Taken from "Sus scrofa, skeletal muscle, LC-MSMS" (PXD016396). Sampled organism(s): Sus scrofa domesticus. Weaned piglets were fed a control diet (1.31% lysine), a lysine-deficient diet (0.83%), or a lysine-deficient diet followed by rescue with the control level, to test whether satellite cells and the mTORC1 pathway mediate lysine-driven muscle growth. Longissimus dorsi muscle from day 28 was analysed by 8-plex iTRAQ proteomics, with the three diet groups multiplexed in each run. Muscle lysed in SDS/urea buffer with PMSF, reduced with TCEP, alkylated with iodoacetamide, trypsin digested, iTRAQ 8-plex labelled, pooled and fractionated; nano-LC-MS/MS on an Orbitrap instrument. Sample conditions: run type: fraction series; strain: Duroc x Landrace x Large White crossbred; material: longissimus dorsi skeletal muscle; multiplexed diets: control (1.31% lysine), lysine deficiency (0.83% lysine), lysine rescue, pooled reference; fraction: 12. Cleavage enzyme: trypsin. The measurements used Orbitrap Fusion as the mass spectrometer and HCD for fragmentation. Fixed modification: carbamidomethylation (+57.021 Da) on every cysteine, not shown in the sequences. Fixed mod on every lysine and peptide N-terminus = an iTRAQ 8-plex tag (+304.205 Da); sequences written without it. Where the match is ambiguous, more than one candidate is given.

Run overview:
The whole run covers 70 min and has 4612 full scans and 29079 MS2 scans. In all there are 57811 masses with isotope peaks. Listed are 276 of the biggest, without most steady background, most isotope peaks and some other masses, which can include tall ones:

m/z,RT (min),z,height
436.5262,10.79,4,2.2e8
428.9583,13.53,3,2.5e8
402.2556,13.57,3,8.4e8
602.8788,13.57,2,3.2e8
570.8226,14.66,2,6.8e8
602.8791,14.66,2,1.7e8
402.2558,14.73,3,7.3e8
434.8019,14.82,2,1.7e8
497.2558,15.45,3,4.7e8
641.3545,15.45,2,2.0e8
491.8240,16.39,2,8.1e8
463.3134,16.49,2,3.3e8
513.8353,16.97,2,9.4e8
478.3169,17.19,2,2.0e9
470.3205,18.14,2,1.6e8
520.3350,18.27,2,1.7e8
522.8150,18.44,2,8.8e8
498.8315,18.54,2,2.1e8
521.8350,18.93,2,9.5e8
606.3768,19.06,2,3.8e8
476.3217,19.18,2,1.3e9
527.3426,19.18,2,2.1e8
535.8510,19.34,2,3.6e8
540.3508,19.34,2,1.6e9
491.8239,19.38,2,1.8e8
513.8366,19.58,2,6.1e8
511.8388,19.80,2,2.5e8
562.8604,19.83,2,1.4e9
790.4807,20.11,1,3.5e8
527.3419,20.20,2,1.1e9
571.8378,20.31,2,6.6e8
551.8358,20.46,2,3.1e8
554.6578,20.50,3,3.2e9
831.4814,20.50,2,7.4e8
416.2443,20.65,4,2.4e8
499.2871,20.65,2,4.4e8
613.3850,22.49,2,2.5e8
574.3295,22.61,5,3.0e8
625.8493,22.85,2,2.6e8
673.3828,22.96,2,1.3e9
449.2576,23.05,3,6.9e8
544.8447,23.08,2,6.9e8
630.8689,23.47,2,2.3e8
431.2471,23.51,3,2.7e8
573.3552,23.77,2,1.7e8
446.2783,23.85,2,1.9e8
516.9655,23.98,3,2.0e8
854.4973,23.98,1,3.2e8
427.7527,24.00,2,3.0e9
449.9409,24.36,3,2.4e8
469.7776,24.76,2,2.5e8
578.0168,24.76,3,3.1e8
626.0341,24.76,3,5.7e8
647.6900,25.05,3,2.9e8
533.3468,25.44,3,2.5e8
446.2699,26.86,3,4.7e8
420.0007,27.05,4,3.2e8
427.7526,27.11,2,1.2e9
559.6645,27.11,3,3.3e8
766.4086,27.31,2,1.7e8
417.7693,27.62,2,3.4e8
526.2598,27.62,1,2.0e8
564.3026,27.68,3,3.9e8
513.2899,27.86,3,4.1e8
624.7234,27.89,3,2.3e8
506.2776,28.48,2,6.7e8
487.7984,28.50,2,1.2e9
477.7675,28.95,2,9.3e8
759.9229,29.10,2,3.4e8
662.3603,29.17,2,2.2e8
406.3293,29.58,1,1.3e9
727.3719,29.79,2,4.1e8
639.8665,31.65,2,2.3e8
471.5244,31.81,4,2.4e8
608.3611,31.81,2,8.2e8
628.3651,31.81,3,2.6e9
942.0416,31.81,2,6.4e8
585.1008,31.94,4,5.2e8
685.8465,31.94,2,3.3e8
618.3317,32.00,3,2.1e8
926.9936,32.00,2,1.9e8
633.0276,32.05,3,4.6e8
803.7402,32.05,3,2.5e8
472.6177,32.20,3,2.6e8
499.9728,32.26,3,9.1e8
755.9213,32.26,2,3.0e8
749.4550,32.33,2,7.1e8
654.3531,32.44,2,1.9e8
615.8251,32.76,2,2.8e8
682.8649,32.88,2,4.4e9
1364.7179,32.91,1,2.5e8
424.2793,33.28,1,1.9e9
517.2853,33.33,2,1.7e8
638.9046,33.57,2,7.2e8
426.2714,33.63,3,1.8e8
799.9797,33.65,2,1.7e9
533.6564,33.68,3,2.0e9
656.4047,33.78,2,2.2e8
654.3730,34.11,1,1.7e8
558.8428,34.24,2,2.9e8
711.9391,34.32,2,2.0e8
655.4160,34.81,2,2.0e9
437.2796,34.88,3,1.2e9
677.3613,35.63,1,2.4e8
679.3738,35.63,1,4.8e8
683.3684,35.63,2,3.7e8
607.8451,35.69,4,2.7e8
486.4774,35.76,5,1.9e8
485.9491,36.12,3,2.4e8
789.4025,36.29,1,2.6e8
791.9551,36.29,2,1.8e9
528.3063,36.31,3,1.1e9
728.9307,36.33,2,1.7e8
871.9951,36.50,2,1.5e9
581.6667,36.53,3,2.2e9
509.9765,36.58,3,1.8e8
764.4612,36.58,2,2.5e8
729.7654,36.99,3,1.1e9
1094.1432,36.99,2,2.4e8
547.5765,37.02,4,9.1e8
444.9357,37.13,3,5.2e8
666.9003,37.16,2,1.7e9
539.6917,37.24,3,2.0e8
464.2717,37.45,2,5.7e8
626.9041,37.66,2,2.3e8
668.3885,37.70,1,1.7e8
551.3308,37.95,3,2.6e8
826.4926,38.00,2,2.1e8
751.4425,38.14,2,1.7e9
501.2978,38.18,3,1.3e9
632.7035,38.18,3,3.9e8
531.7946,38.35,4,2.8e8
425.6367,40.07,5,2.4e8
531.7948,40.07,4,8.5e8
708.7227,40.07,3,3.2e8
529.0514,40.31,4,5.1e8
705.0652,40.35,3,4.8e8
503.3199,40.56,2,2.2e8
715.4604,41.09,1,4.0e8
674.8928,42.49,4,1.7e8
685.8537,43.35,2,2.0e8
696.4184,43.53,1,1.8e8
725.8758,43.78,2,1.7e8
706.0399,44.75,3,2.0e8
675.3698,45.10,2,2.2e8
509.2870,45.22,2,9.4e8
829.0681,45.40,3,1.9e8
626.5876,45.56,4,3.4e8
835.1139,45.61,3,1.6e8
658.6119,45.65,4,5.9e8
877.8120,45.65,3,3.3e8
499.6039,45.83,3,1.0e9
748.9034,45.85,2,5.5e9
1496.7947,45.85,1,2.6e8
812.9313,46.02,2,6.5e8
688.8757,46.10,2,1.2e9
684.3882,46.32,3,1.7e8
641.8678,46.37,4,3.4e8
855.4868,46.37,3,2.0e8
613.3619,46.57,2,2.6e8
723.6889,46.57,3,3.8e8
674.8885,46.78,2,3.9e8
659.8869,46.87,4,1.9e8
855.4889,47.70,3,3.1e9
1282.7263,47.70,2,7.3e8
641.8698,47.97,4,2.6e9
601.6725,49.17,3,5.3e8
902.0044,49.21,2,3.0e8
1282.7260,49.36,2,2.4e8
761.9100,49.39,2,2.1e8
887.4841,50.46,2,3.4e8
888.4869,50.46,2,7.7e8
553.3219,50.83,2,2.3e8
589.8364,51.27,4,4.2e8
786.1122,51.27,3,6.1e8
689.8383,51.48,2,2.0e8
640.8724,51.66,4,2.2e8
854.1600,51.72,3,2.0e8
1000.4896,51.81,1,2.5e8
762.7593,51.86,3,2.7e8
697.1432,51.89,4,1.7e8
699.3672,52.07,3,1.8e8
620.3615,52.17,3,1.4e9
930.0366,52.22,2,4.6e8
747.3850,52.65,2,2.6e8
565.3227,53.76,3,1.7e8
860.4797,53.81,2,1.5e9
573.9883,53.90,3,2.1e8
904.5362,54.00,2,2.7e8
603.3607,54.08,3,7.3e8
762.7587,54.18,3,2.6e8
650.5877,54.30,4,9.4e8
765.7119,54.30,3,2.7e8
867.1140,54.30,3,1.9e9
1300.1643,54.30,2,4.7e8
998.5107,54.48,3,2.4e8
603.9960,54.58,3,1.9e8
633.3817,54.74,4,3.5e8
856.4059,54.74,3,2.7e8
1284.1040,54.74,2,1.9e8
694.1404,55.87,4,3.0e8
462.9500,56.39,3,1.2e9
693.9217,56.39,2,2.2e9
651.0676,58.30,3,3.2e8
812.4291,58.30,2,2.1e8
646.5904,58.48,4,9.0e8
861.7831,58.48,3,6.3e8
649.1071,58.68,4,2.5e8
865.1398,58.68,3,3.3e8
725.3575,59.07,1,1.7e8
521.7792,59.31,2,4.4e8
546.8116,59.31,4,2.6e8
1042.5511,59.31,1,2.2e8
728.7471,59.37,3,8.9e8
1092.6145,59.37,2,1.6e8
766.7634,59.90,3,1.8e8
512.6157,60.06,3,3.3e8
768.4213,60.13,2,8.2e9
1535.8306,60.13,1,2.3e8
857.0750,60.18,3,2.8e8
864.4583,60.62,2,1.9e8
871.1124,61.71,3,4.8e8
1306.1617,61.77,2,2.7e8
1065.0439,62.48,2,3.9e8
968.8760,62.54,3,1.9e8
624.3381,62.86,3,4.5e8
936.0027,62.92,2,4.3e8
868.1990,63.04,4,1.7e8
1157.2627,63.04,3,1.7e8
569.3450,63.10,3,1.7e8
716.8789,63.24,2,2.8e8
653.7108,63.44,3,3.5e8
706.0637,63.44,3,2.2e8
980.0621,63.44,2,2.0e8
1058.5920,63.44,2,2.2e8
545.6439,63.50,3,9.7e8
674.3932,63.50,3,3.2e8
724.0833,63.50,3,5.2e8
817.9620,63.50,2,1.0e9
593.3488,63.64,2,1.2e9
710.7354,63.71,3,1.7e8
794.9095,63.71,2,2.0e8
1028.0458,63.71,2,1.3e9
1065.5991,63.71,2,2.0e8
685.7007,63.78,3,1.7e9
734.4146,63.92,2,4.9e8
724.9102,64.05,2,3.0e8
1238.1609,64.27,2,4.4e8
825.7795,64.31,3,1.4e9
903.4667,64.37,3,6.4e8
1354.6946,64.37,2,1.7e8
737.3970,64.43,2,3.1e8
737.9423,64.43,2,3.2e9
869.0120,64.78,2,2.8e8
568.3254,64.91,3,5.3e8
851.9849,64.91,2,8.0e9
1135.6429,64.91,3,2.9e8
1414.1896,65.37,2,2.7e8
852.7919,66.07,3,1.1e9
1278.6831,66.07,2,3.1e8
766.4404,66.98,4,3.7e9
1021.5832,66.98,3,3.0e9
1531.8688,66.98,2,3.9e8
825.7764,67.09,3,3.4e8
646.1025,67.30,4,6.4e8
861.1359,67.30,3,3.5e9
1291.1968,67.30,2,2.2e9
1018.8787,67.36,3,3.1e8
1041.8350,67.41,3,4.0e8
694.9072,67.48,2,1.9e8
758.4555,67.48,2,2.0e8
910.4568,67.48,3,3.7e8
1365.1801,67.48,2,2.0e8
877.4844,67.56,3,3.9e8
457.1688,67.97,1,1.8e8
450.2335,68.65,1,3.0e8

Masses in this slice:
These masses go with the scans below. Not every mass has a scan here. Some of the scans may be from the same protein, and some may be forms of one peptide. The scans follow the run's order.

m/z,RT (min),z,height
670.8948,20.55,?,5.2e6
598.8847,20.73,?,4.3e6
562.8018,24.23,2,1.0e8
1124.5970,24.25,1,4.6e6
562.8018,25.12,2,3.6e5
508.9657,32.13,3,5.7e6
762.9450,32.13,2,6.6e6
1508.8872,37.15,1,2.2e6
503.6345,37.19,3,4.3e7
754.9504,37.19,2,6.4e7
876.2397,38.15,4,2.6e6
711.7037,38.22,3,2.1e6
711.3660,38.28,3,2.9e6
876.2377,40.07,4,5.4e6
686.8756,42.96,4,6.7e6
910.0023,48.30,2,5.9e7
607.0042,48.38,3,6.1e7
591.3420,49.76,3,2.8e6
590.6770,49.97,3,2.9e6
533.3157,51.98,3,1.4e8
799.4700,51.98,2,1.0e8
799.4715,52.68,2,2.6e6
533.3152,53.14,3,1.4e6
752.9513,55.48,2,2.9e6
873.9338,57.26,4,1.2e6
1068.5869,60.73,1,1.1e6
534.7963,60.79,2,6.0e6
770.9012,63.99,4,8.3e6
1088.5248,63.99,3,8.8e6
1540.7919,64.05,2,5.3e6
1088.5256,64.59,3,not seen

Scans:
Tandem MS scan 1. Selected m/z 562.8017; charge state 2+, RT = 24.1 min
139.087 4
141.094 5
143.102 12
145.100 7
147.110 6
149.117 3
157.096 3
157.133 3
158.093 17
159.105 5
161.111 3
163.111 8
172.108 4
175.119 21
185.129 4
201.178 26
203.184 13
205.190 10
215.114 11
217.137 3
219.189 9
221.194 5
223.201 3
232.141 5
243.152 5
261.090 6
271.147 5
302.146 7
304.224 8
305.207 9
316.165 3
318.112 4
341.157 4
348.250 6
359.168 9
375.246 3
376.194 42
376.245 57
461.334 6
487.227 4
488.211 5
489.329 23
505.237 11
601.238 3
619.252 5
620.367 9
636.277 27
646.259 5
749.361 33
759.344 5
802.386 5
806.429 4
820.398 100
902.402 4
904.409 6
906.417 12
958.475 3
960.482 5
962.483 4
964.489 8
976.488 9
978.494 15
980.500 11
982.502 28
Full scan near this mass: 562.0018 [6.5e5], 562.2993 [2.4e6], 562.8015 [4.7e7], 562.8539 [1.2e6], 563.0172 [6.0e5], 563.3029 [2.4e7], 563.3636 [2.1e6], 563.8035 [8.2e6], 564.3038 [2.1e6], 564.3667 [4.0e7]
Leading candidate: AIMEGSGR
Estimated confidence: 99%
Source protein: Myosin-binding protein C, slow-type (MYBPC1, A0A8D0UEV0)
Peak labels: b1 at 376.245; y4 at 376.194; y7 at 749.361; y6 at 636.277; b2 at 489.329; y1 at 175.119; y1-NH3 at 158.093; y5 at 505.237; y2-NH3 at 215.114; y4-NH3 at 359.168; b3 at 620.367; y3-NH3 at 302.146; int ME at 261.090; a1 at 348.250; a2 at 461.334; y6-NH3 at 619.252; y5-NH3 at 488.211; y2 at 232.141; int MEG at 318.112; y5-H2O at 487.227; b5 at 806.429

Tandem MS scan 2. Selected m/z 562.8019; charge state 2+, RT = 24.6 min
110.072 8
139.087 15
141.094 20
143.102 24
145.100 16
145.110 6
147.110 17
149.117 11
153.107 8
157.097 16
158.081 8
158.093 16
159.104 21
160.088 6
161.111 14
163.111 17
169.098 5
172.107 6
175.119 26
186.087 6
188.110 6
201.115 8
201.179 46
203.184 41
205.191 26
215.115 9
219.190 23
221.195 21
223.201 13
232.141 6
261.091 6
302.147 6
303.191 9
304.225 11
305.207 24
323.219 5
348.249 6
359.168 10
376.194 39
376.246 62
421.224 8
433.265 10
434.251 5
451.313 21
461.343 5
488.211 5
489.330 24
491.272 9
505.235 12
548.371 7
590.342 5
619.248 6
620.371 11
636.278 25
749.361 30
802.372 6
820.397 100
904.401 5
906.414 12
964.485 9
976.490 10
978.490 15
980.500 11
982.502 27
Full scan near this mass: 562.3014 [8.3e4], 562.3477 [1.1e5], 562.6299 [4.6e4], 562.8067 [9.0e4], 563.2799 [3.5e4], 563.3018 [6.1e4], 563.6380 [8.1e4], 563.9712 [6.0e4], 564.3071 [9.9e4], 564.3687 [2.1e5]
The same precursor as scan 1 and at about the same time. Recurring here: scan 1's b2, b3, y1, y2, y4, y5, y6 and y7.
Leading candidate: AIMEGSGR
Estimated confidence: 99%
Source protein: Myosin-binding protein C, slow-type (MYBPC1, A0A8D0UEV0)
Peak labels: b1 at 376.246; y4 at 376.194; y7 at 749.361; y1 at 175.119; y6 at 636.278; b2 at 489.330; y1-NH3 at 158.093; y5 at 505.235; b3 at 620.371; y4-NH3 at 359.168; y2-NH3 at 215.115; a1 at 348.249; y3-NH3 at 302.147; y2 at 232.141; y6-NH3 at 619.248; y5-NH3 at 488.211; a2 at 461.343

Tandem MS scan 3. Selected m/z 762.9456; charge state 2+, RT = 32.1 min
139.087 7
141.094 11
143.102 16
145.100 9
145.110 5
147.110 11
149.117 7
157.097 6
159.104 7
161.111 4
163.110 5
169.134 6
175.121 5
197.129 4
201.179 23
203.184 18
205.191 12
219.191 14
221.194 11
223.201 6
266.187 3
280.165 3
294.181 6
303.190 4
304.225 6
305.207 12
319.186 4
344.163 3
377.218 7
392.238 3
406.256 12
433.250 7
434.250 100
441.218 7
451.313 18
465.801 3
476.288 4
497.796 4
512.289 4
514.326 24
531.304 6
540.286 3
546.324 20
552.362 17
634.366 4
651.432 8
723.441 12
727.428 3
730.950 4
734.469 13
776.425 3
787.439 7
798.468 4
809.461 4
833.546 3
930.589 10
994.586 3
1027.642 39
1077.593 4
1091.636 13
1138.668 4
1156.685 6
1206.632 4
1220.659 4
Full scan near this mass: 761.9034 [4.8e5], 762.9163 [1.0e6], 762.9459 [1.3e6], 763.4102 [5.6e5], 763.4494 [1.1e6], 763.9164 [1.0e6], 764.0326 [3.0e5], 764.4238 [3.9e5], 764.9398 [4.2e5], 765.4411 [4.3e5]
Leading candidate: EPPVM[Oxidation]VTK
Estimated confidence: 99%
Source protein: Myosin-binding protein C, slow-type (MYBPC1, A0A8D0UEV0)
Peak labels: b1 at 434.250; y7-CH4SO at 1027.642; y7-CH4SO++ at 514.326; y7++ at 546.324; y1 at 451.313; y2 at 552.362; y4-CH4SO at 734.469; y7 at 1091.636; a1 at 406.256; y6-CH4SO at 930.589; y3 at 651.432; int PPV at 294.181; b2 at 531.304; precursor-CH4SO++ at 730.950; y4 at 798.468; y6++ at 497.796; y6-CH4SO++ at 465.801; b4 at 727.428; y6 at 994.586; int PVM[Oxidation] at 344.163

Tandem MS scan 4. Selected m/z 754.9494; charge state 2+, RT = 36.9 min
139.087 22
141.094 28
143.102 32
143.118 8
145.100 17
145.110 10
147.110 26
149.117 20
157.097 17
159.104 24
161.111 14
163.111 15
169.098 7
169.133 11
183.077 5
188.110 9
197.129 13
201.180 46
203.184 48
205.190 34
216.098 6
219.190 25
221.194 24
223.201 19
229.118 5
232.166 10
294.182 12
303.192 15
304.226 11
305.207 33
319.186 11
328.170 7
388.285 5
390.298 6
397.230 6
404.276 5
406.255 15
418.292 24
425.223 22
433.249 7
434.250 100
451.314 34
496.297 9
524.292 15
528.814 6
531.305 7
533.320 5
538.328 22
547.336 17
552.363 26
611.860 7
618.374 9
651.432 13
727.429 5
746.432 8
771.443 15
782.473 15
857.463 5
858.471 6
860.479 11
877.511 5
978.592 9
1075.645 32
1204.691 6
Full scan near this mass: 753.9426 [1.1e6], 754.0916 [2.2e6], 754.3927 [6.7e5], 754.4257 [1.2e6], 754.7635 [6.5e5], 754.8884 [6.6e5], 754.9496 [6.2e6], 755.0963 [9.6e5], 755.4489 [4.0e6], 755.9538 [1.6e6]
Compared with scan 3, the neutral mass is about 15.99 Da lighter. The peaks in common include scan 3's b1, b2, b4, y1, y2 and y3. Shifted by that mass, divided by the ion's charge: scan 3's y4 to 782.473, y6 to 978.592, y7 to 1075.645, y7++ to 538.328.
Leading candidate: EPPVMVTK
Estimated confidence: 99%
Source protein: Myosin-binding protein C, slow-type (MYBPC1, A0A8D0UEV0)
Peak labels: b1 at 434.250; y1 at 451.314; y7 at 1075.645; y2 at 552.363; int PPVM at 425.223; y7++ at 538.328; y4 at 782.473; a1 at 406.255; int PPVMV at 524.292; y3 at 651.432; int PPV at 294.182; y6 at 978.592; precursor-NH3++ at 746.432; b2 at 531.305; int PVM at 328.170; b5 at 858.471; b4 at 727.429

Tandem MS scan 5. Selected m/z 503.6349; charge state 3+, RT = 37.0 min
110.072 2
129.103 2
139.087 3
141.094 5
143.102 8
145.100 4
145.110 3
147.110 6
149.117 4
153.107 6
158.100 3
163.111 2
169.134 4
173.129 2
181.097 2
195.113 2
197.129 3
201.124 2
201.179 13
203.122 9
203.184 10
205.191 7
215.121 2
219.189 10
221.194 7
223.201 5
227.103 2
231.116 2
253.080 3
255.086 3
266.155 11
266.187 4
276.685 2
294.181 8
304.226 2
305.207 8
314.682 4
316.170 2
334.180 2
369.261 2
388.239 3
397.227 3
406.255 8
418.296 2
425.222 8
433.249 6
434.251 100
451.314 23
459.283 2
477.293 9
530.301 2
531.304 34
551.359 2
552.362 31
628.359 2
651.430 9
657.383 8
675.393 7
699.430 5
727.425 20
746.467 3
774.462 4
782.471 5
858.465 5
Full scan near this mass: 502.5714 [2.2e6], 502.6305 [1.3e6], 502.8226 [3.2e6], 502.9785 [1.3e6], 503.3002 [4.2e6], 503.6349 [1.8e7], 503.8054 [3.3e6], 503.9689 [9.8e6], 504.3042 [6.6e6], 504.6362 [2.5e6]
Same neutral mass as scan 4, at another charge and at about the same time. Recurring here: that scan's b1, b2, b4, b5, y1, y2, y3 and y4.
Leading candidate: EPPVMVTK
Estimated confidence: 99%
Source protein: Myosin-binding protein C, slow-type (MYBPC1, A0A8D0UEV0)
Peak labels: b1 at 434.251; b2 at 531.304; y2 at 552.362; y1 at 451.314; b4 at 727.425; int VM-CO at 203.122; y3 at 651.430; a1 at 406.255; int PPV at 294.181; int PPVM at 425.222; b5 at 858.465; y4 at 782.471; a4 at 699.430; int PV-CO at 169.134; int PV at 197.129; b3 at 628.359; int PP at 195.113; int VM at 231.116; y2++ at 276.685

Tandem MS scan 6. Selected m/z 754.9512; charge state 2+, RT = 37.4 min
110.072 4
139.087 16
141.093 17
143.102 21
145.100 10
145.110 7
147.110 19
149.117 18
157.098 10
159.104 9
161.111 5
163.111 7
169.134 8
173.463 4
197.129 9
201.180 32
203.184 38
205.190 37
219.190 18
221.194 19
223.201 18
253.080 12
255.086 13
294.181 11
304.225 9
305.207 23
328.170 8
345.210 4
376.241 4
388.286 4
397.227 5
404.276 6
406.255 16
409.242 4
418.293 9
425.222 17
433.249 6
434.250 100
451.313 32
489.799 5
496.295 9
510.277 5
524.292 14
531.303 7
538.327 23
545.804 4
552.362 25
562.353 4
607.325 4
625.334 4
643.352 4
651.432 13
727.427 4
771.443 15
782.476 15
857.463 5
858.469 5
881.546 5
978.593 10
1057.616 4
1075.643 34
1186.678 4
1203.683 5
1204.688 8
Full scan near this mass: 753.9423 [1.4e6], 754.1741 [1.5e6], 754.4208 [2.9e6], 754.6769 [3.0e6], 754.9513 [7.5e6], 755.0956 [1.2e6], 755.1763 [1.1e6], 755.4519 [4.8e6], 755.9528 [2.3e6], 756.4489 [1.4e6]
Same precursor as scan 4 and at about the same time. Shared peaks include that scan's b5, y1, y2, y3, y4, y6, y7 and y7++.
Leading candidate: EPPVMVTK
Estimated confidence: 99%
Source protein: Myosin-binding protein C, slow-type (MYBPC1, A0A8D0UEV0)
Peak labels: b1 at 434.250; y7 at 1075.643; y1 at 451.313; y2 at 552.362; y7++ at 538.327; int PPVM at 425.222; a1 at 406.255; y4 at 782.476; int PPVMV at 524.292; y3 at 651.432; int PPV at 294.181; y6 at 978.593; int PVM at 328.170; b2 at 531.303; y5 at 881.546; b5 at 858.469; y6++ at 489.799; int PPVMVT at 625.334; b4 at 727.427

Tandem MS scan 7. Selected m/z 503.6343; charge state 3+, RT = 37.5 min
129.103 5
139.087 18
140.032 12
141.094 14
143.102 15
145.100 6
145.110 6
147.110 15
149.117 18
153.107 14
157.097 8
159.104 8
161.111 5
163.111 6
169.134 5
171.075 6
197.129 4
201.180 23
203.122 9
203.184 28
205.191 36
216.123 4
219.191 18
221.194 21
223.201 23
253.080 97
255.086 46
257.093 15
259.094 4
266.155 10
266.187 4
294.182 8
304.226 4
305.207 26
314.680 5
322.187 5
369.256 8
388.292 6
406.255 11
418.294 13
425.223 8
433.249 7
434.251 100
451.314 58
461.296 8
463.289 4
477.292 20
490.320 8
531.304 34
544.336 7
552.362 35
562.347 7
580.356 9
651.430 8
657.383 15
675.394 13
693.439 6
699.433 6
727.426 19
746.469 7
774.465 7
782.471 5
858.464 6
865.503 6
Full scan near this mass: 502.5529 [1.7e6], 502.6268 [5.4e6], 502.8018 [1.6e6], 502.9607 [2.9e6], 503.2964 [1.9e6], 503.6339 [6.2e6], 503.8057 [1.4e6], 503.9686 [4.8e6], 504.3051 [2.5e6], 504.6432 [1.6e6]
Same precursor as scan 5 and at about the same time. Recurring here: that scan's b1, b2, b4, b5, y1, y2, y3 and y4.
Leading candidate: EPPVMVTK
Estimated confidence: 99%
Source protein: Myosin-binding protein C, slow-type (MYBPC1, A0A8D0UEV0)
Peak labels: b1 at 434.251; y1 at 451.314; y2 at 552.362; b2 at 531.304; b4 at 727.426; a1 at 406.255; y3 at 651.430; a4 at 699.433; b5 at 858.464; y4 at 782.471

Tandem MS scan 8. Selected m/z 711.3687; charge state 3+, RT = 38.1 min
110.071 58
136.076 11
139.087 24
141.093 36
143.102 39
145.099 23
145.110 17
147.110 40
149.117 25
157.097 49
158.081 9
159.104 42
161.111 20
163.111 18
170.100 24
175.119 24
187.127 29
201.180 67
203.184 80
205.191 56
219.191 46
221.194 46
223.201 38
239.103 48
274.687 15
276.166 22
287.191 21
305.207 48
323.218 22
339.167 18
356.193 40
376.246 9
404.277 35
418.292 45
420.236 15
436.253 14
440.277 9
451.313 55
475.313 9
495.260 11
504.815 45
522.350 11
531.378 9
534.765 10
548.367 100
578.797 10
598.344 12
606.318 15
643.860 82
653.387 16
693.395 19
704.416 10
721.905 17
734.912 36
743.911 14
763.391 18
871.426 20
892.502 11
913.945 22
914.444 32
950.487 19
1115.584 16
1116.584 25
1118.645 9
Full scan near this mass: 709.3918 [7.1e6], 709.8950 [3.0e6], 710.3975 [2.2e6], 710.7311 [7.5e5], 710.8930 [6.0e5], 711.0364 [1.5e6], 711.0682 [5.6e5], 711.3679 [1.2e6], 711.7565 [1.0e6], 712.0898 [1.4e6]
Leading candidate: WDLAGEQRPSPQGETR selected as M+1
Estimated confidence: 55%
Source protein: Nestin (NES, I3LNY6), if the peptide is right
Peak labels: y1 at 175.119; y2 at 276.166; y8 at 871.426; y14++ at 763.391; b2 at 606.318

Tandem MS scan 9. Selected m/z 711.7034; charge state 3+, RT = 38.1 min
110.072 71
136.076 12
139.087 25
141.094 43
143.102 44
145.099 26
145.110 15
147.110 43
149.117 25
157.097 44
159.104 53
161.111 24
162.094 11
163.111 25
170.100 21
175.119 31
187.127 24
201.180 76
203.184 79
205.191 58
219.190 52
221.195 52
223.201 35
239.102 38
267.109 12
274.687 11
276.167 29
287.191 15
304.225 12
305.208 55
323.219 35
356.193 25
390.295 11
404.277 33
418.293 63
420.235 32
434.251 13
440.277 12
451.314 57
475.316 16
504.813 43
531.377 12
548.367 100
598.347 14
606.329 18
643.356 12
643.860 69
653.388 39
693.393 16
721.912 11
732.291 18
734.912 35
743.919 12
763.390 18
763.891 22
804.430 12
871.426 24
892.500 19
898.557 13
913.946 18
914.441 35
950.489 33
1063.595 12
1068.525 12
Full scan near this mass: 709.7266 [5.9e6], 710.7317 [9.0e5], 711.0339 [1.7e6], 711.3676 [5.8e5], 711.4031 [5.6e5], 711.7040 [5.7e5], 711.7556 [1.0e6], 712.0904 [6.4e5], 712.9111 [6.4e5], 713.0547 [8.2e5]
Leading candidate: WDLAGEQRPSPQGETR selected as M+2
Estimated confidence: 65%
Source protein: Nestin (NES, I3LNY6), if the peptide is right
Peak labels: y1 at 175.119; y2 at 276.167; y8 at 871.426; y14++ 13C at 763.891; y14++ at 763.390

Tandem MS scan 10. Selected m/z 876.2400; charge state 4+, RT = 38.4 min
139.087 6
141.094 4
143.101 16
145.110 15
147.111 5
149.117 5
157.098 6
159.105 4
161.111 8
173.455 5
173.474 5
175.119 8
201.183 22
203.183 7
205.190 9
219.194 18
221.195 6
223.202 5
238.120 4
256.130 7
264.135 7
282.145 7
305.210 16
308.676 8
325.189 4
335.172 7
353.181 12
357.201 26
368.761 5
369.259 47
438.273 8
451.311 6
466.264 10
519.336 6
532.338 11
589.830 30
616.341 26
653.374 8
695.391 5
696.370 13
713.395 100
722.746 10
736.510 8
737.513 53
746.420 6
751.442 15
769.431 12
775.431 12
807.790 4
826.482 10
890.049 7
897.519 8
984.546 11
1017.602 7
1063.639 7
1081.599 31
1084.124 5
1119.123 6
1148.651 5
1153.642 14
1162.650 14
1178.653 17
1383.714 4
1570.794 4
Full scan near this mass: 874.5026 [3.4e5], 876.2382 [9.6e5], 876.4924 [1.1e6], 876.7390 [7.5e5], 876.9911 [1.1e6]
Leading candidate: KPGTAPAKDEEEASPPSALPPGLSSR
Estimated confidence: 99%
Source protein: Myosin-binding protein C, slow-type (MYBPC1, A0A8D0UEV0)
Peak labels: y7 at 713.395; b1 at 737.513; b1++ at 369.259; y11 at 1081.599; y12++ at 589.830; y7++ at 357.201; y6 at 616.341; y12 at 1178.653; cleaved tag at 305.210; b14-H2O++ at 1153.642; b14++ at 1162.650; y7-NH3 at 696.370; int ASPP at 353.181; b14+++ at 775.431; b5++ at 532.338; y10 at 984.546; y8 at 826.482; int PPSAL at 466.264; b12+++ at 722.746; y6++ at 308.676; y9 at 897.519; y1 at 175.119; int SPP at 282.145; b9++ at 890.049; int PGT at 256.130; int SPP-H2O at 264.135; b13+++ at 746.420; b13++ at 1119.123; y7-H2O at 695.391; b15+++ at 807.790; int PGT-H2O at 238.120

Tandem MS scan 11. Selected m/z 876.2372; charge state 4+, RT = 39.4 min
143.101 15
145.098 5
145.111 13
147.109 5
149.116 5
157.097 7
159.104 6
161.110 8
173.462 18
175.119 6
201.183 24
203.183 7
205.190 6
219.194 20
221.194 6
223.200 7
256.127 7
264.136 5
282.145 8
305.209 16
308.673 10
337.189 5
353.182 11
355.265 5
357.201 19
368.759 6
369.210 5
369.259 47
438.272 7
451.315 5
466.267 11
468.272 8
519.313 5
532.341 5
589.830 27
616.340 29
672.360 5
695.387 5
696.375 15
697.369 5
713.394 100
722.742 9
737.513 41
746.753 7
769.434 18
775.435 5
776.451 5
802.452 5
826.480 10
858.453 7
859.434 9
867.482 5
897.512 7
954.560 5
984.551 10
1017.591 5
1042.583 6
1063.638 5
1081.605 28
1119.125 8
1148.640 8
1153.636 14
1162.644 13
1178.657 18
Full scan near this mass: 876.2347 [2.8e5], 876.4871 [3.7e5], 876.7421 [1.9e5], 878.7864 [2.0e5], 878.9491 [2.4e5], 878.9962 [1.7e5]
Same precursor as scan 10. The peaks in common include scan 10's y7, y7++, y8, y9, y10, y11, y12 and y12++.
Leading candidate: KPGTAPAKDEEEASPPSALPPGLSSR
Estimated confidence: 99%
Source protein: Myosin-binding protein C, slow-type (MYBPC1, A0A8D0UEV0)
Peak labels: y7 at 713.394; b1++ at 369.259; b1 at 737.513; y6 at 616.340; y11 at 1081.605; y12++ at 589.830; y7++ at 357.201; y12 at 1178.657; y7-NH3 at 696.375; b14-H2O++ at 1153.636; b14++ at 1162.644; int ASPP at 353.182; int PPSAL at 466.267; y6++ at 308.673; y10 at 984.551; y8 at 826.480; b12+++ at 722.742; b13++ at 1119.125; int SPP at 282.145; y9 at 897.512; int PGT at 256.127; y1 at 175.119; b14+++ at 775.435; int SPP-H2O at 264.136; y7-H2O at 695.387; b5++ at 532.341; b10++ at 954.560

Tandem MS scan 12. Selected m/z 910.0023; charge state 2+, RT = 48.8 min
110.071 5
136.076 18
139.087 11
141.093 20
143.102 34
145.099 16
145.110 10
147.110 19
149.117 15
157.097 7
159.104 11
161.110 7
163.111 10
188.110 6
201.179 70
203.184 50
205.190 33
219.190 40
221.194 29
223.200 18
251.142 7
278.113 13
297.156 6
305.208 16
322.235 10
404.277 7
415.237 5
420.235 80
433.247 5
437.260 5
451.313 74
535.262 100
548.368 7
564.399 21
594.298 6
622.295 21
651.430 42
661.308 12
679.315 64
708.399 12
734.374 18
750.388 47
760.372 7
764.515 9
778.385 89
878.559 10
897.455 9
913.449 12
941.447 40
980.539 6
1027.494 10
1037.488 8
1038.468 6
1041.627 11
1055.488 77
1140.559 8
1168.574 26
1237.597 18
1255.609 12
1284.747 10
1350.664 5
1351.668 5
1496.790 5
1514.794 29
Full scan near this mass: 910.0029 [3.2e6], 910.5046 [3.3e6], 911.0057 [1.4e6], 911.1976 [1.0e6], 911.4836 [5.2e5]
Leading candidate: DDSGVYNISLK
Estimated confidence: 99%
Source protein: Myosin-binding protein C, slow-type (MYBPC1, A0A8D0UEV0)
Peak labels: b2 at 535.262; b5 at 778.385; b1 at 420.235; b7 at 1055.488; y1 at 451.313; b4 at 679.315; a5 at 750.388; y3 at 651.430; b6 at 941.447; b8 at 1168.574; b3 at 622.295; y2 at 564.399; b9-H2O at 1237.597; immonium Y at 136.076; int YN at 278.113; a6 at 913.449; b4-H2O at 661.308; b9 at 1255.609; y6 at 1041.627; a7 at 1027.494; y9 at 1284.747; y5 at 878.559; y4 at 764.515; b7-H2O at 1037.488; b5-H2O at 760.372; int GV at 157.097; b7-NH3 at 1038.468; a3 at 594.298; b10-NH3 at 1351.668; b10-H2O at 1350.664

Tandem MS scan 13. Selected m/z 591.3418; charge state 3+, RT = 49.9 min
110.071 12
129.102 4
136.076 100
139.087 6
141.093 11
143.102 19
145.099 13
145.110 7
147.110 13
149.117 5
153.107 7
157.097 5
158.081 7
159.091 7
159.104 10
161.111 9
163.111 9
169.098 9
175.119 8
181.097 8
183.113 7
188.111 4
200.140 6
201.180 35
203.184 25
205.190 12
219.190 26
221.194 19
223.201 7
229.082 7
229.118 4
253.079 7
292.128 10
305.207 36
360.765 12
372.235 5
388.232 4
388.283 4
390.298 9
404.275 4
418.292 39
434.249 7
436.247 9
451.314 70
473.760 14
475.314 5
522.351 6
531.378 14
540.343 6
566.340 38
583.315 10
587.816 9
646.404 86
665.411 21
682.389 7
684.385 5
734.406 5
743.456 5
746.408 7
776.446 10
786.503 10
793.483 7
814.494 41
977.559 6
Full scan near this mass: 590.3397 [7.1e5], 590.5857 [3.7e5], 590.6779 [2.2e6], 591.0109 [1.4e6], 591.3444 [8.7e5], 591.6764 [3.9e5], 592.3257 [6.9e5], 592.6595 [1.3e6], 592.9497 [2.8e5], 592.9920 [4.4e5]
Leading candidate: ILDPAYQVDK selected as M+2
Estimated confidence: 65%
Competing matches: ILDPAYQ[Deamidated]VDK selected as M+1 (prob. 35%)
Source protein: Myosin-binding protein C, slow-type (MYBPC1, A0A8D0UEV0)
Peak labels (first sequence): immonium Y at 136.076; b3 at 646.404; y1 at 451.314; b5 at 814.494; b1 at 418.292; y2 at 566.340; y3 at 665.411; b2 at 531.378; y4-NH3 at 776.446; a5 at 786.503; int YQ at 292.128; a1 at 390.298; int PA at 169.098; b6 at 977.559; b4 at 743.456; int LD at 229.118; y4-H2O++ at 388.232

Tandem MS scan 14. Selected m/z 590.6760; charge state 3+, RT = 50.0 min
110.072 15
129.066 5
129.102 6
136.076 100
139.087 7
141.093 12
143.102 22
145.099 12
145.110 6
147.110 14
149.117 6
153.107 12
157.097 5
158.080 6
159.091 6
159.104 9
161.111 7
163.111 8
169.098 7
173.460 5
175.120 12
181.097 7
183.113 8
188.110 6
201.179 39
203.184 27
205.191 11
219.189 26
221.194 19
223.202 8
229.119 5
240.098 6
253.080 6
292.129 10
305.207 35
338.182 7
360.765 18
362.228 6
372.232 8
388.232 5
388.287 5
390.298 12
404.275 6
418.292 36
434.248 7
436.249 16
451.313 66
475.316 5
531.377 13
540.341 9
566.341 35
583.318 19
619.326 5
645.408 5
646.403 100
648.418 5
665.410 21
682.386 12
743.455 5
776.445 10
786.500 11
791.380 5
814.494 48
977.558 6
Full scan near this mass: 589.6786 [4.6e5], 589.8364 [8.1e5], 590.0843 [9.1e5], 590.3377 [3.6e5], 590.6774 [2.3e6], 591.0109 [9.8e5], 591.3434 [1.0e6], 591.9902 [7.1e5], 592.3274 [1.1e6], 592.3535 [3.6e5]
Leading candidate: ILDPAYQVDK
Estimated confidence: 99%
Source protein: Myosin-binding protein C, slow-type (MYBPC1, A0A8D0UEV0)
Peak labels: immonium Y at 136.076; b3 at 646.403; y1 at 451.313; b5 at 814.494; b1 at 418.292; y2 at 566.341; y3 at 665.410; b2 at 531.377; a1 at 390.298; a5 at 786.500; int YQ at 292.129; y4-NH3 at 776.445; int PA at 169.098; b6 at 977.558; y4-H2O++ at 388.232; b4 at 743.455; int LD at 229.119

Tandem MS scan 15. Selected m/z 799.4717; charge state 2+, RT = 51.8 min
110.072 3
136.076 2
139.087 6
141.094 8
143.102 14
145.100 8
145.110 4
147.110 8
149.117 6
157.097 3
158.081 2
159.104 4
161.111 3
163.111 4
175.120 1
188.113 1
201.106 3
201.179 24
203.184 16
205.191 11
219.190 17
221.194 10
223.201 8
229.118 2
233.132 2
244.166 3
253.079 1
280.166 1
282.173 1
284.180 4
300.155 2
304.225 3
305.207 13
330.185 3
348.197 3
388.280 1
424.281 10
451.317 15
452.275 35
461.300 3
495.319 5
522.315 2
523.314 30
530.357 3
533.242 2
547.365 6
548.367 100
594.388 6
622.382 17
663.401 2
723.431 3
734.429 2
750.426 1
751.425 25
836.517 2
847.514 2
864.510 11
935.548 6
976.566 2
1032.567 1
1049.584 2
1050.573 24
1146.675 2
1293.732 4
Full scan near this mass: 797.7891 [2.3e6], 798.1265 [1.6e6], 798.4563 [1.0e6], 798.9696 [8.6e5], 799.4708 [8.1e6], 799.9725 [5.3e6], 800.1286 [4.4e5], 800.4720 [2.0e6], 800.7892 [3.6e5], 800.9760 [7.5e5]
Leading candidate: FAVELADPK
Estimated confidence: 99%
Source protein: Myosin-binding protein C, slow-type (MYBPC1, A0A8D0UEV0)
Peak labels: y2 at 548.367; b1 at 452.275; b2 at 523.314; b4 at 751.425; b7 at 1050.573; b3 at 622.382; y1 at 451.317; b5 at 864.510; a1 at 424.281; b6 at 935.548; a3 at 594.388; a2 at 495.319; y2-H2O at 530.357; a4 at 723.431; a5 at 836.517; y3 at 663.401; y4 at 734.429; int AVE at 300.155; int VE at 229.118; y8 at 1146.675; y6 at 976.566; y5 at 847.514; b7-H2O at 1032.567

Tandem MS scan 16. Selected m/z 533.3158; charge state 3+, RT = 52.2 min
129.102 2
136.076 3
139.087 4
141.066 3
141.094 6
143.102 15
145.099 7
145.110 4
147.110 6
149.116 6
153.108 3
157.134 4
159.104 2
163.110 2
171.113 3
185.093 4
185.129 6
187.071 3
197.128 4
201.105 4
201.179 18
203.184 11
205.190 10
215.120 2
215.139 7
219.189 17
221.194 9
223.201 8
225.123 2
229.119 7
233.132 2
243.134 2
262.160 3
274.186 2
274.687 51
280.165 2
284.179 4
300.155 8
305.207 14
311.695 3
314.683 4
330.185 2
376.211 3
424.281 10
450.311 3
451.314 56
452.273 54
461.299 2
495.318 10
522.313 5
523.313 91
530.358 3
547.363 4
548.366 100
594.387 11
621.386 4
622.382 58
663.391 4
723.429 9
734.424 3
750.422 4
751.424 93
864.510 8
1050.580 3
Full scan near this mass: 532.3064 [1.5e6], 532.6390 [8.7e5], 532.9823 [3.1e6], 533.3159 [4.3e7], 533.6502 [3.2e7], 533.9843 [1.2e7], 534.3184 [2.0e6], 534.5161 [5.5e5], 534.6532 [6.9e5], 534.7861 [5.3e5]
The same neutral mass as scan 15, at another charge and at about the same time. Recurring here: that scan's b3, b4, b5, b7, y1, y2, y3 and y4.
Leading candidate: FAVELADPK
Estimated confidence: 99%
Source protein: Myosin-binding protein C, slow-type (MYBPC1, A0A8D0UEV0)
Peak labels: y2 at 548.366; b4 at 751.424; b2 at 523.313; b3 at 622.382; y1 at 451.314; b1 at 452.273; y2++ at 274.687; cleaved tag at 305.207; a3 at 594.387; a1 at 424.281; a2 at 495.318; a4 at 723.429; b5 at 864.510; int AVE at 300.155; int EL-CO at 215.139; int LA at 185.129; int LA-CO at 157.134; y3 at 663.391; y4 at 734.424; int AD at 187.071; int AV at 171.113; y2-H2O at 530.358; b7 at 1050.580; int EL at 243.134; int EL-H2O at 225.123

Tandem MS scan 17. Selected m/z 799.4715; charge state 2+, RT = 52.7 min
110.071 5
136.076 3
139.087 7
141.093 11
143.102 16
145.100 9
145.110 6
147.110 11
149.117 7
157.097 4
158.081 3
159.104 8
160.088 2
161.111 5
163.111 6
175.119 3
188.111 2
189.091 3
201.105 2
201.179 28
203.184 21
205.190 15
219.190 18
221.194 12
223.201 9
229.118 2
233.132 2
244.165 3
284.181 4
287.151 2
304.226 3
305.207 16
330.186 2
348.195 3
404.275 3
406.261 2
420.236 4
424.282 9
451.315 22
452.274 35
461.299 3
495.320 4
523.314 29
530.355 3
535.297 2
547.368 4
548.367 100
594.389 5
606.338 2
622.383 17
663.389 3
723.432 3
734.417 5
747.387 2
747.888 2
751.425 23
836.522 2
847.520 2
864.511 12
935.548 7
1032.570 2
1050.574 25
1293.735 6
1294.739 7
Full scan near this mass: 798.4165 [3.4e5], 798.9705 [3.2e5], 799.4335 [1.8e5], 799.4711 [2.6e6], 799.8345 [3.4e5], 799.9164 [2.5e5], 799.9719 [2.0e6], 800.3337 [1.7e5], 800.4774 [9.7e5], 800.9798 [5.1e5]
Same precursor as scan 15. Recurring here: that scan's b5, b6, b7, y1, y2, y3, y4 and y5.
Leading candidate: FAVELADPK
Estimated confidence: 99%
Source protein: Myosin-binding protein C, slow-type (MYBPC1, A0A8D0UEV0)
Peak labels: y2 at 548.367; b1 at 452.274; b2 at 523.314; b7 at 1050.574; b4 at 751.425; y1 at 451.315; b3 at 622.383; b5 at 864.511; a1 at 424.282; b6 at 935.548; a3 at 594.389; y4 at 734.417; a2 at 495.320; y3 at 663.389; a4 at 723.432; y2-H2O at 530.355; int VE at 229.118; y5 at 847.520; b7-H2O at 1032.570

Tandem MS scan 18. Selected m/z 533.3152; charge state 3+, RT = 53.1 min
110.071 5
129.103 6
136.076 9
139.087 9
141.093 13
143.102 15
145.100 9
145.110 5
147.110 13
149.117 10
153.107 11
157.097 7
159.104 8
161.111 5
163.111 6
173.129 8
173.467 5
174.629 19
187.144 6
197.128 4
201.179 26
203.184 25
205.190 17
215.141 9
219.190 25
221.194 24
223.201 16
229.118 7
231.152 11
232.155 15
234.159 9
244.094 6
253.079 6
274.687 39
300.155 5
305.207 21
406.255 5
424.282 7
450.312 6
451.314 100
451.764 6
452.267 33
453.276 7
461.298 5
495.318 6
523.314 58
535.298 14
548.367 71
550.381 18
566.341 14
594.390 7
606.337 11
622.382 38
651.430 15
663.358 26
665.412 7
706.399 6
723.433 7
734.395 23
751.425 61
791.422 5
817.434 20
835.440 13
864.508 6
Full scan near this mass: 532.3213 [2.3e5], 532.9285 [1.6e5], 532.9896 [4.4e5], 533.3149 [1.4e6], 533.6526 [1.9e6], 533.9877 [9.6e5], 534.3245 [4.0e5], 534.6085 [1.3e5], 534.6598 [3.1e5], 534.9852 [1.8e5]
The same precursor as scan 16. Recurring here: that scan's b2, b3, b4, b5, y1, y2 and y2++.
Leading candidate: FAVELADPK
Estimated confidence: 98%
Source protein: Myosin-binding protein C, slow-type (MYBPC1, A0A8D0UEV0)
Peak labels: y1 at 451.314; y2 at 548.367; b4 at 751.425; b2 at 523.314; y2++ at 274.687; b3 at 622.382; a3 at 594.390; a4 at 723.433; a1 at 424.282; b5 at 864.508; a2 at 495.318; int AVE at 300.155

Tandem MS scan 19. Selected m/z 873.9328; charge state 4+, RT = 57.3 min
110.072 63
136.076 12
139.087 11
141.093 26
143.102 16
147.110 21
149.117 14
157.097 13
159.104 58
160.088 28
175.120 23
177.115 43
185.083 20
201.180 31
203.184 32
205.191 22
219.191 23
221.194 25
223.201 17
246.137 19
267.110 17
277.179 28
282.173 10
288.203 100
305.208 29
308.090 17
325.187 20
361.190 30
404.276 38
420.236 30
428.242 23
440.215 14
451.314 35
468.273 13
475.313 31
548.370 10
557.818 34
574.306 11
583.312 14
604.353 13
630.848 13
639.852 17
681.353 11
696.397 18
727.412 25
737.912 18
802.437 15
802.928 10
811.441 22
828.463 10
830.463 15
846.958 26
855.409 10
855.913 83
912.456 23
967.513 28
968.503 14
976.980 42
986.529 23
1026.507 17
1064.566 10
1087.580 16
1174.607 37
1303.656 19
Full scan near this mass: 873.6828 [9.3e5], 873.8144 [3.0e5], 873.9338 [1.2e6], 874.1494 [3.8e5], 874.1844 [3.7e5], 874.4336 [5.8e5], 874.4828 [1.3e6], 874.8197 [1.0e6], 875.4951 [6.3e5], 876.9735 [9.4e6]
Leading candidate: DKFDSCSFDLEVHESTGTTPNIDIR selected as M+1
Estimated confidence: 99%
Source protein: Myosin-binding protein C, slow-type (MYBPC1, A0A8D0UEV0)
Peak labels: y2 at 288.203; b9++ at 855.913; immonium H at 110.072; b11++ at 976.980; y11 at 1174.607; b4++ at 557.818; b1 at 420.236; y6 at 727.412; y9 at 986.529; b10++ at 912.456; y1 at 175.120; y7-NH3 at 811.441; int PNI at 325.187; y12 at 1303.656; b12++ at 1026.507; y10 at 1087.580; y9-H2O at 968.503; int PNID at 440.215; b6++ at 681.353; y7 at 828.463

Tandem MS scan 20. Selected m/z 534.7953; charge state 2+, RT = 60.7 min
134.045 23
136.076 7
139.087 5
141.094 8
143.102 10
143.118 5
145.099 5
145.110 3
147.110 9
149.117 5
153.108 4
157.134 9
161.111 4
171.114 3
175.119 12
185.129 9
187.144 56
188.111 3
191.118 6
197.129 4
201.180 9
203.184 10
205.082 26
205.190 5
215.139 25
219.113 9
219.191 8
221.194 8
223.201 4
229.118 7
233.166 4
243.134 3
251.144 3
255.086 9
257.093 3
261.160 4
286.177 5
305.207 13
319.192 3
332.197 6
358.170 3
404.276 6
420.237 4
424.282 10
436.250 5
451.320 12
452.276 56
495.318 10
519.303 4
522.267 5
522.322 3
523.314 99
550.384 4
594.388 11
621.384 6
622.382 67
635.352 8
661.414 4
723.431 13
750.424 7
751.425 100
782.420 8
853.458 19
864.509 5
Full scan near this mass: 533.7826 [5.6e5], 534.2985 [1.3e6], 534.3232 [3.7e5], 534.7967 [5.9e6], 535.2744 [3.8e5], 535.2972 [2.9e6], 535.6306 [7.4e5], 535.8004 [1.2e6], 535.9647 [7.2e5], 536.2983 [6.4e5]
Against scan 18, this peptide measures about 529.35 Da lighter. Recurring here: scan 18's b2, b3, b4 and b5.
Leading candidate: FAVELAD
Estimated confidence: 95%
Source protein: Myosin-binding protein C, slow-type (MYBPC1, A0A8D0UEV0)
Peak labels: b4 at 751.425; b2 at 523.314; b3 at 622.382; b1 at 452.276; y2 at 205.082; int EL-CO at 215.139; y1 at 134.045; a4 at 723.431; a3 at 594.388; a1 at 424.282; a2 at 495.318; int LA-CO at 157.134; int LA at 185.129; int VE at 229.118; b5 at 864.509; int AV-CO at 143.118; int EL at 243.134; int AV at 171.114

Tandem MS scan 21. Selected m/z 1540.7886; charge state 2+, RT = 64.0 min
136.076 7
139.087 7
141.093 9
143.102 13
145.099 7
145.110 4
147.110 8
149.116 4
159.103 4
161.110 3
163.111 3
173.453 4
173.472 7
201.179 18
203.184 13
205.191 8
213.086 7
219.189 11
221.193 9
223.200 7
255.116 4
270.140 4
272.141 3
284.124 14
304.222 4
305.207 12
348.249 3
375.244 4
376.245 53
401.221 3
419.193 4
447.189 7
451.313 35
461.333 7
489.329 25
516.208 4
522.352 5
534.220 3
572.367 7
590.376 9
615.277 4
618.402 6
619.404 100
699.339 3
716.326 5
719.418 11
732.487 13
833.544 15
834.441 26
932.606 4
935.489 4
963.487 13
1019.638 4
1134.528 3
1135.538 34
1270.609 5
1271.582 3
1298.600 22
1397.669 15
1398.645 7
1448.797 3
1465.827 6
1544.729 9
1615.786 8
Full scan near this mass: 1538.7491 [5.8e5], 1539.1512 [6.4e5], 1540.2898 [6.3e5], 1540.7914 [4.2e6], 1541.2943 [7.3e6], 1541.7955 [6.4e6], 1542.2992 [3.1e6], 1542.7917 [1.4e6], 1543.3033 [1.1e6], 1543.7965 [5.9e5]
Leading candidate: ALTEDEGDYVFAPDAYSVTLPAK
Estimated confidence: 99%
Source protein: Myosin-binding protein C, slow-type (MYBPC1, A0A8D0UEV0)
Peak labels: y3 at 619.404; b1 at 376.245; y1 at 451.313; b8 at 1135.538; b5 at 834.441; b2 at 489.329; b9 at 1298.600; b10 at 1397.669; y5 at 833.544; int APD at 284.124; y4 at 732.487; b6 at 963.487; b4 at 719.418; b11 at 1544.729; b3 at 590.376; b12 at 1615.786; b3-H2O at 572.367; a2 at 461.333; int PD at 213.086; immonium Y at 136.076; y11 at 1465.827; a9 at 1270.609; y2 at 522.352; y7 at 1019.638; a6 at 935.489; y6 at 932.606; a1 at 348.249; y11-NH3 at 1448.797

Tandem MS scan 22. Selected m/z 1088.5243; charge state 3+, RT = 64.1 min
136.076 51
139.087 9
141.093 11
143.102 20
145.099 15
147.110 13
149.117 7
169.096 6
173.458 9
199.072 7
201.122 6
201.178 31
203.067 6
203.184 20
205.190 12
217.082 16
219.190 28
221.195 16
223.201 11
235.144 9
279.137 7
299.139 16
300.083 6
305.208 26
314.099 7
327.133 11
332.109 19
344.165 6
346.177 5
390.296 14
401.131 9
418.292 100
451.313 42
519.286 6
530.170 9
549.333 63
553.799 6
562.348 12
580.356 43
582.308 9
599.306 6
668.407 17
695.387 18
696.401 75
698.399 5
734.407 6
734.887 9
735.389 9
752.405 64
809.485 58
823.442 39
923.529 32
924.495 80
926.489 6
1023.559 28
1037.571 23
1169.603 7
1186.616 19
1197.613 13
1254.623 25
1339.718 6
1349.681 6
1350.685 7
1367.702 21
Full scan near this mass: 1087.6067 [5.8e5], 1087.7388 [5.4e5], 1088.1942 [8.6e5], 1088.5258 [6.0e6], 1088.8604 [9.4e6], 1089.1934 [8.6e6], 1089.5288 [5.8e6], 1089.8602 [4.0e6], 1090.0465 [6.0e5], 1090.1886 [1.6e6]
Leading candidate: IMFINNCGLTDDSEYYVTAGDEK
Estimated confidence: 99%
Source protein: Myosin-binding protein C, slow-type (MYBPC1, A0A8D0UEV0)
Peak labels: b1 at 418.292; y6 at 924.495; b3 at 696.401; y4 at 752.405; b2 at 549.333; b4 at 809.485; immonium Y at 136.076; y2 at 580.356; y1 at 451.313; y5 at 823.442; b5 at 923.529; y7 at 1023.559; b8 at 1254.623; b6 at 1037.571; b9 at 1367.702; y8 at 1186.616; int TDD at 332.109; y3 at 695.387; a3 at 668.407; int YY-CO at 299.139; int TD at 217.082; a1 at 390.296; b7 at 1197.613; y2-H2O at 562.348; int YY at 327.133; y4-NH3 at 735.389; int TD-H2O at 199.072; int TDD-H2O at 314.099; b9-NH3 at 1350.685; y8-NH3 at 1169.603; int DS at 203.067; a9 at 1339.718; y9 at 1349.681; int VT at 201.122

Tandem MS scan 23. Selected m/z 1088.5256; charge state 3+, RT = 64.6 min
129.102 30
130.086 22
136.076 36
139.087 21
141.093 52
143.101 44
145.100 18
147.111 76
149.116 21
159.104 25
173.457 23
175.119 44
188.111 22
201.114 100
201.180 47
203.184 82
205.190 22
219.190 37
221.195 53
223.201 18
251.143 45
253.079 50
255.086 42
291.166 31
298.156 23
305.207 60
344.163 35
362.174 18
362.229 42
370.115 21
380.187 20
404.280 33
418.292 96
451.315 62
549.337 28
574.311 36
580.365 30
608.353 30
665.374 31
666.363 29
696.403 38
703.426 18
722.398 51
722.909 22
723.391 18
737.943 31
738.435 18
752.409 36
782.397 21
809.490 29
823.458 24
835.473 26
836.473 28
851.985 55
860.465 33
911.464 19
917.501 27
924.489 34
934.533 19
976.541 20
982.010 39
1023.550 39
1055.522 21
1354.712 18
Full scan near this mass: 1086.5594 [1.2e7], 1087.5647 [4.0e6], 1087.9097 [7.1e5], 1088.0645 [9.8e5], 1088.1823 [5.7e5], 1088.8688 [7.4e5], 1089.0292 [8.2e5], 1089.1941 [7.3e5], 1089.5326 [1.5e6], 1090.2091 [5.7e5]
The same precursor as scan 22. The peaks in common include scan 22's b3, b4, y1, y2, y4, y5, y6 and y7.
Leading candidate: IMFINNCGLTDDSEYYVTAGDEK
Estimated confidence: 90%
Source protein: Myosin-binding protein C, slow-type (MYBPC1, A0A8D0UEV0)
Peak labels: b1 at 418.292; y1 at 451.315; y7 at 1023.550; b3 at 696.403; y4 at 752.409; immonium Y at 136.076; y6 at 924.489; y2 at 580.365; b4 at 809.490; b2 at 549.337; y5 at 823.458

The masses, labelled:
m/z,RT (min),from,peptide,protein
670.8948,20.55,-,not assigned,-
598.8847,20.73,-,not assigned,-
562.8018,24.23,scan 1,AIMEGSGR,MYBPC1
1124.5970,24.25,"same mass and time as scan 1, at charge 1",AIMEGSGR,MYBPC1
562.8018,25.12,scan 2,AIMEGSGR,MYBPC1
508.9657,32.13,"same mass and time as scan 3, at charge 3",EPPVM[Oxidation]VTK,MYBPC1
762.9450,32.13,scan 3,EPPVM[Oxidation]VTK,MYBPC1
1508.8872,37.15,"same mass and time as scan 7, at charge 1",EPPVMVTK,MYBPC1
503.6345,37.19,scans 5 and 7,EPPVMVTK,MYBPC1
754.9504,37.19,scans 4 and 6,EPPVMVTK,MYBPC1
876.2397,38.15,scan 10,KPGTAPAKDEEEASPPSALPPGLSSR,MYBPC1
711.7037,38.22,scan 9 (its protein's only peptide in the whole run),WDLAGEQRPSPQGETR selected as M+2 (uncertain),"NES, if the peptide is right (rests on one peptide)"
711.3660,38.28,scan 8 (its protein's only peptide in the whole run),WDLAGEQRPSPQGETR selected as M+1 (uncertain),"NES, if the peptide is right (rests on one peptide)"
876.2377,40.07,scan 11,KPGTAPAKDEEEASPPSALPPGLSSR,MYBPC1
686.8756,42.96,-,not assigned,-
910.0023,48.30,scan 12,DDSGVYNISLK,MYBPC1
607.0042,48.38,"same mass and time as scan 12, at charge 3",DDSGVYNISLK,MYBPC1
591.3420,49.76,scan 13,ILDPAYQVDK selected as M+2 (uncertain),MYBPC1
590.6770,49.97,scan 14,ILDPAYQVDK,MYBPC1
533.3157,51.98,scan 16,FAVELADPK,MYBPC1
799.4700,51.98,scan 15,FAVELADPK,MYBPC1
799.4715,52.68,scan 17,FAVELADPK,MYBPC1
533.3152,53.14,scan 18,FAVELADPK,MYBPC1
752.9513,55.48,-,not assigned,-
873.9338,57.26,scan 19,DKFDSCSFDLEVHESTGTTPNIDIR selected as M+1,MYBPC1
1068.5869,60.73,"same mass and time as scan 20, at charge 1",FAVELAD,MYBPC1
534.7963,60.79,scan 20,FAVELAD,MYBPC1
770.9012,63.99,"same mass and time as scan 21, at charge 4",ALTEDEGDYVFAPDAYSVTLPAK,MYBPC1
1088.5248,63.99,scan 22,IMFINNCGLTDDSEYYVTAGDEK,MYBPC1
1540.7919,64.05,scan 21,ALTEDEGDYVFAPDAYSVTLPAK,MYBPC1
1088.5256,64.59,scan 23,IMFINNCGLTDDSEYYVTAGDEK,MYBPC1

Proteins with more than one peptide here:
- Scans 1, 2, 3, 4, 5, 6, 7, 10, 11, 12, 13, 14, 15, 16, 17, 18, 19, 20, 21, 22 and 23: 10 peptides of Myosin-binding protein C, slow-type (MYBPC1, A0A8D0UEV0). These scans cover residues 86-111, 232-256, 341-350, 356-364, 392-414, 423-430, 577-599, 649-656 and 676-686 of its 1231 residues.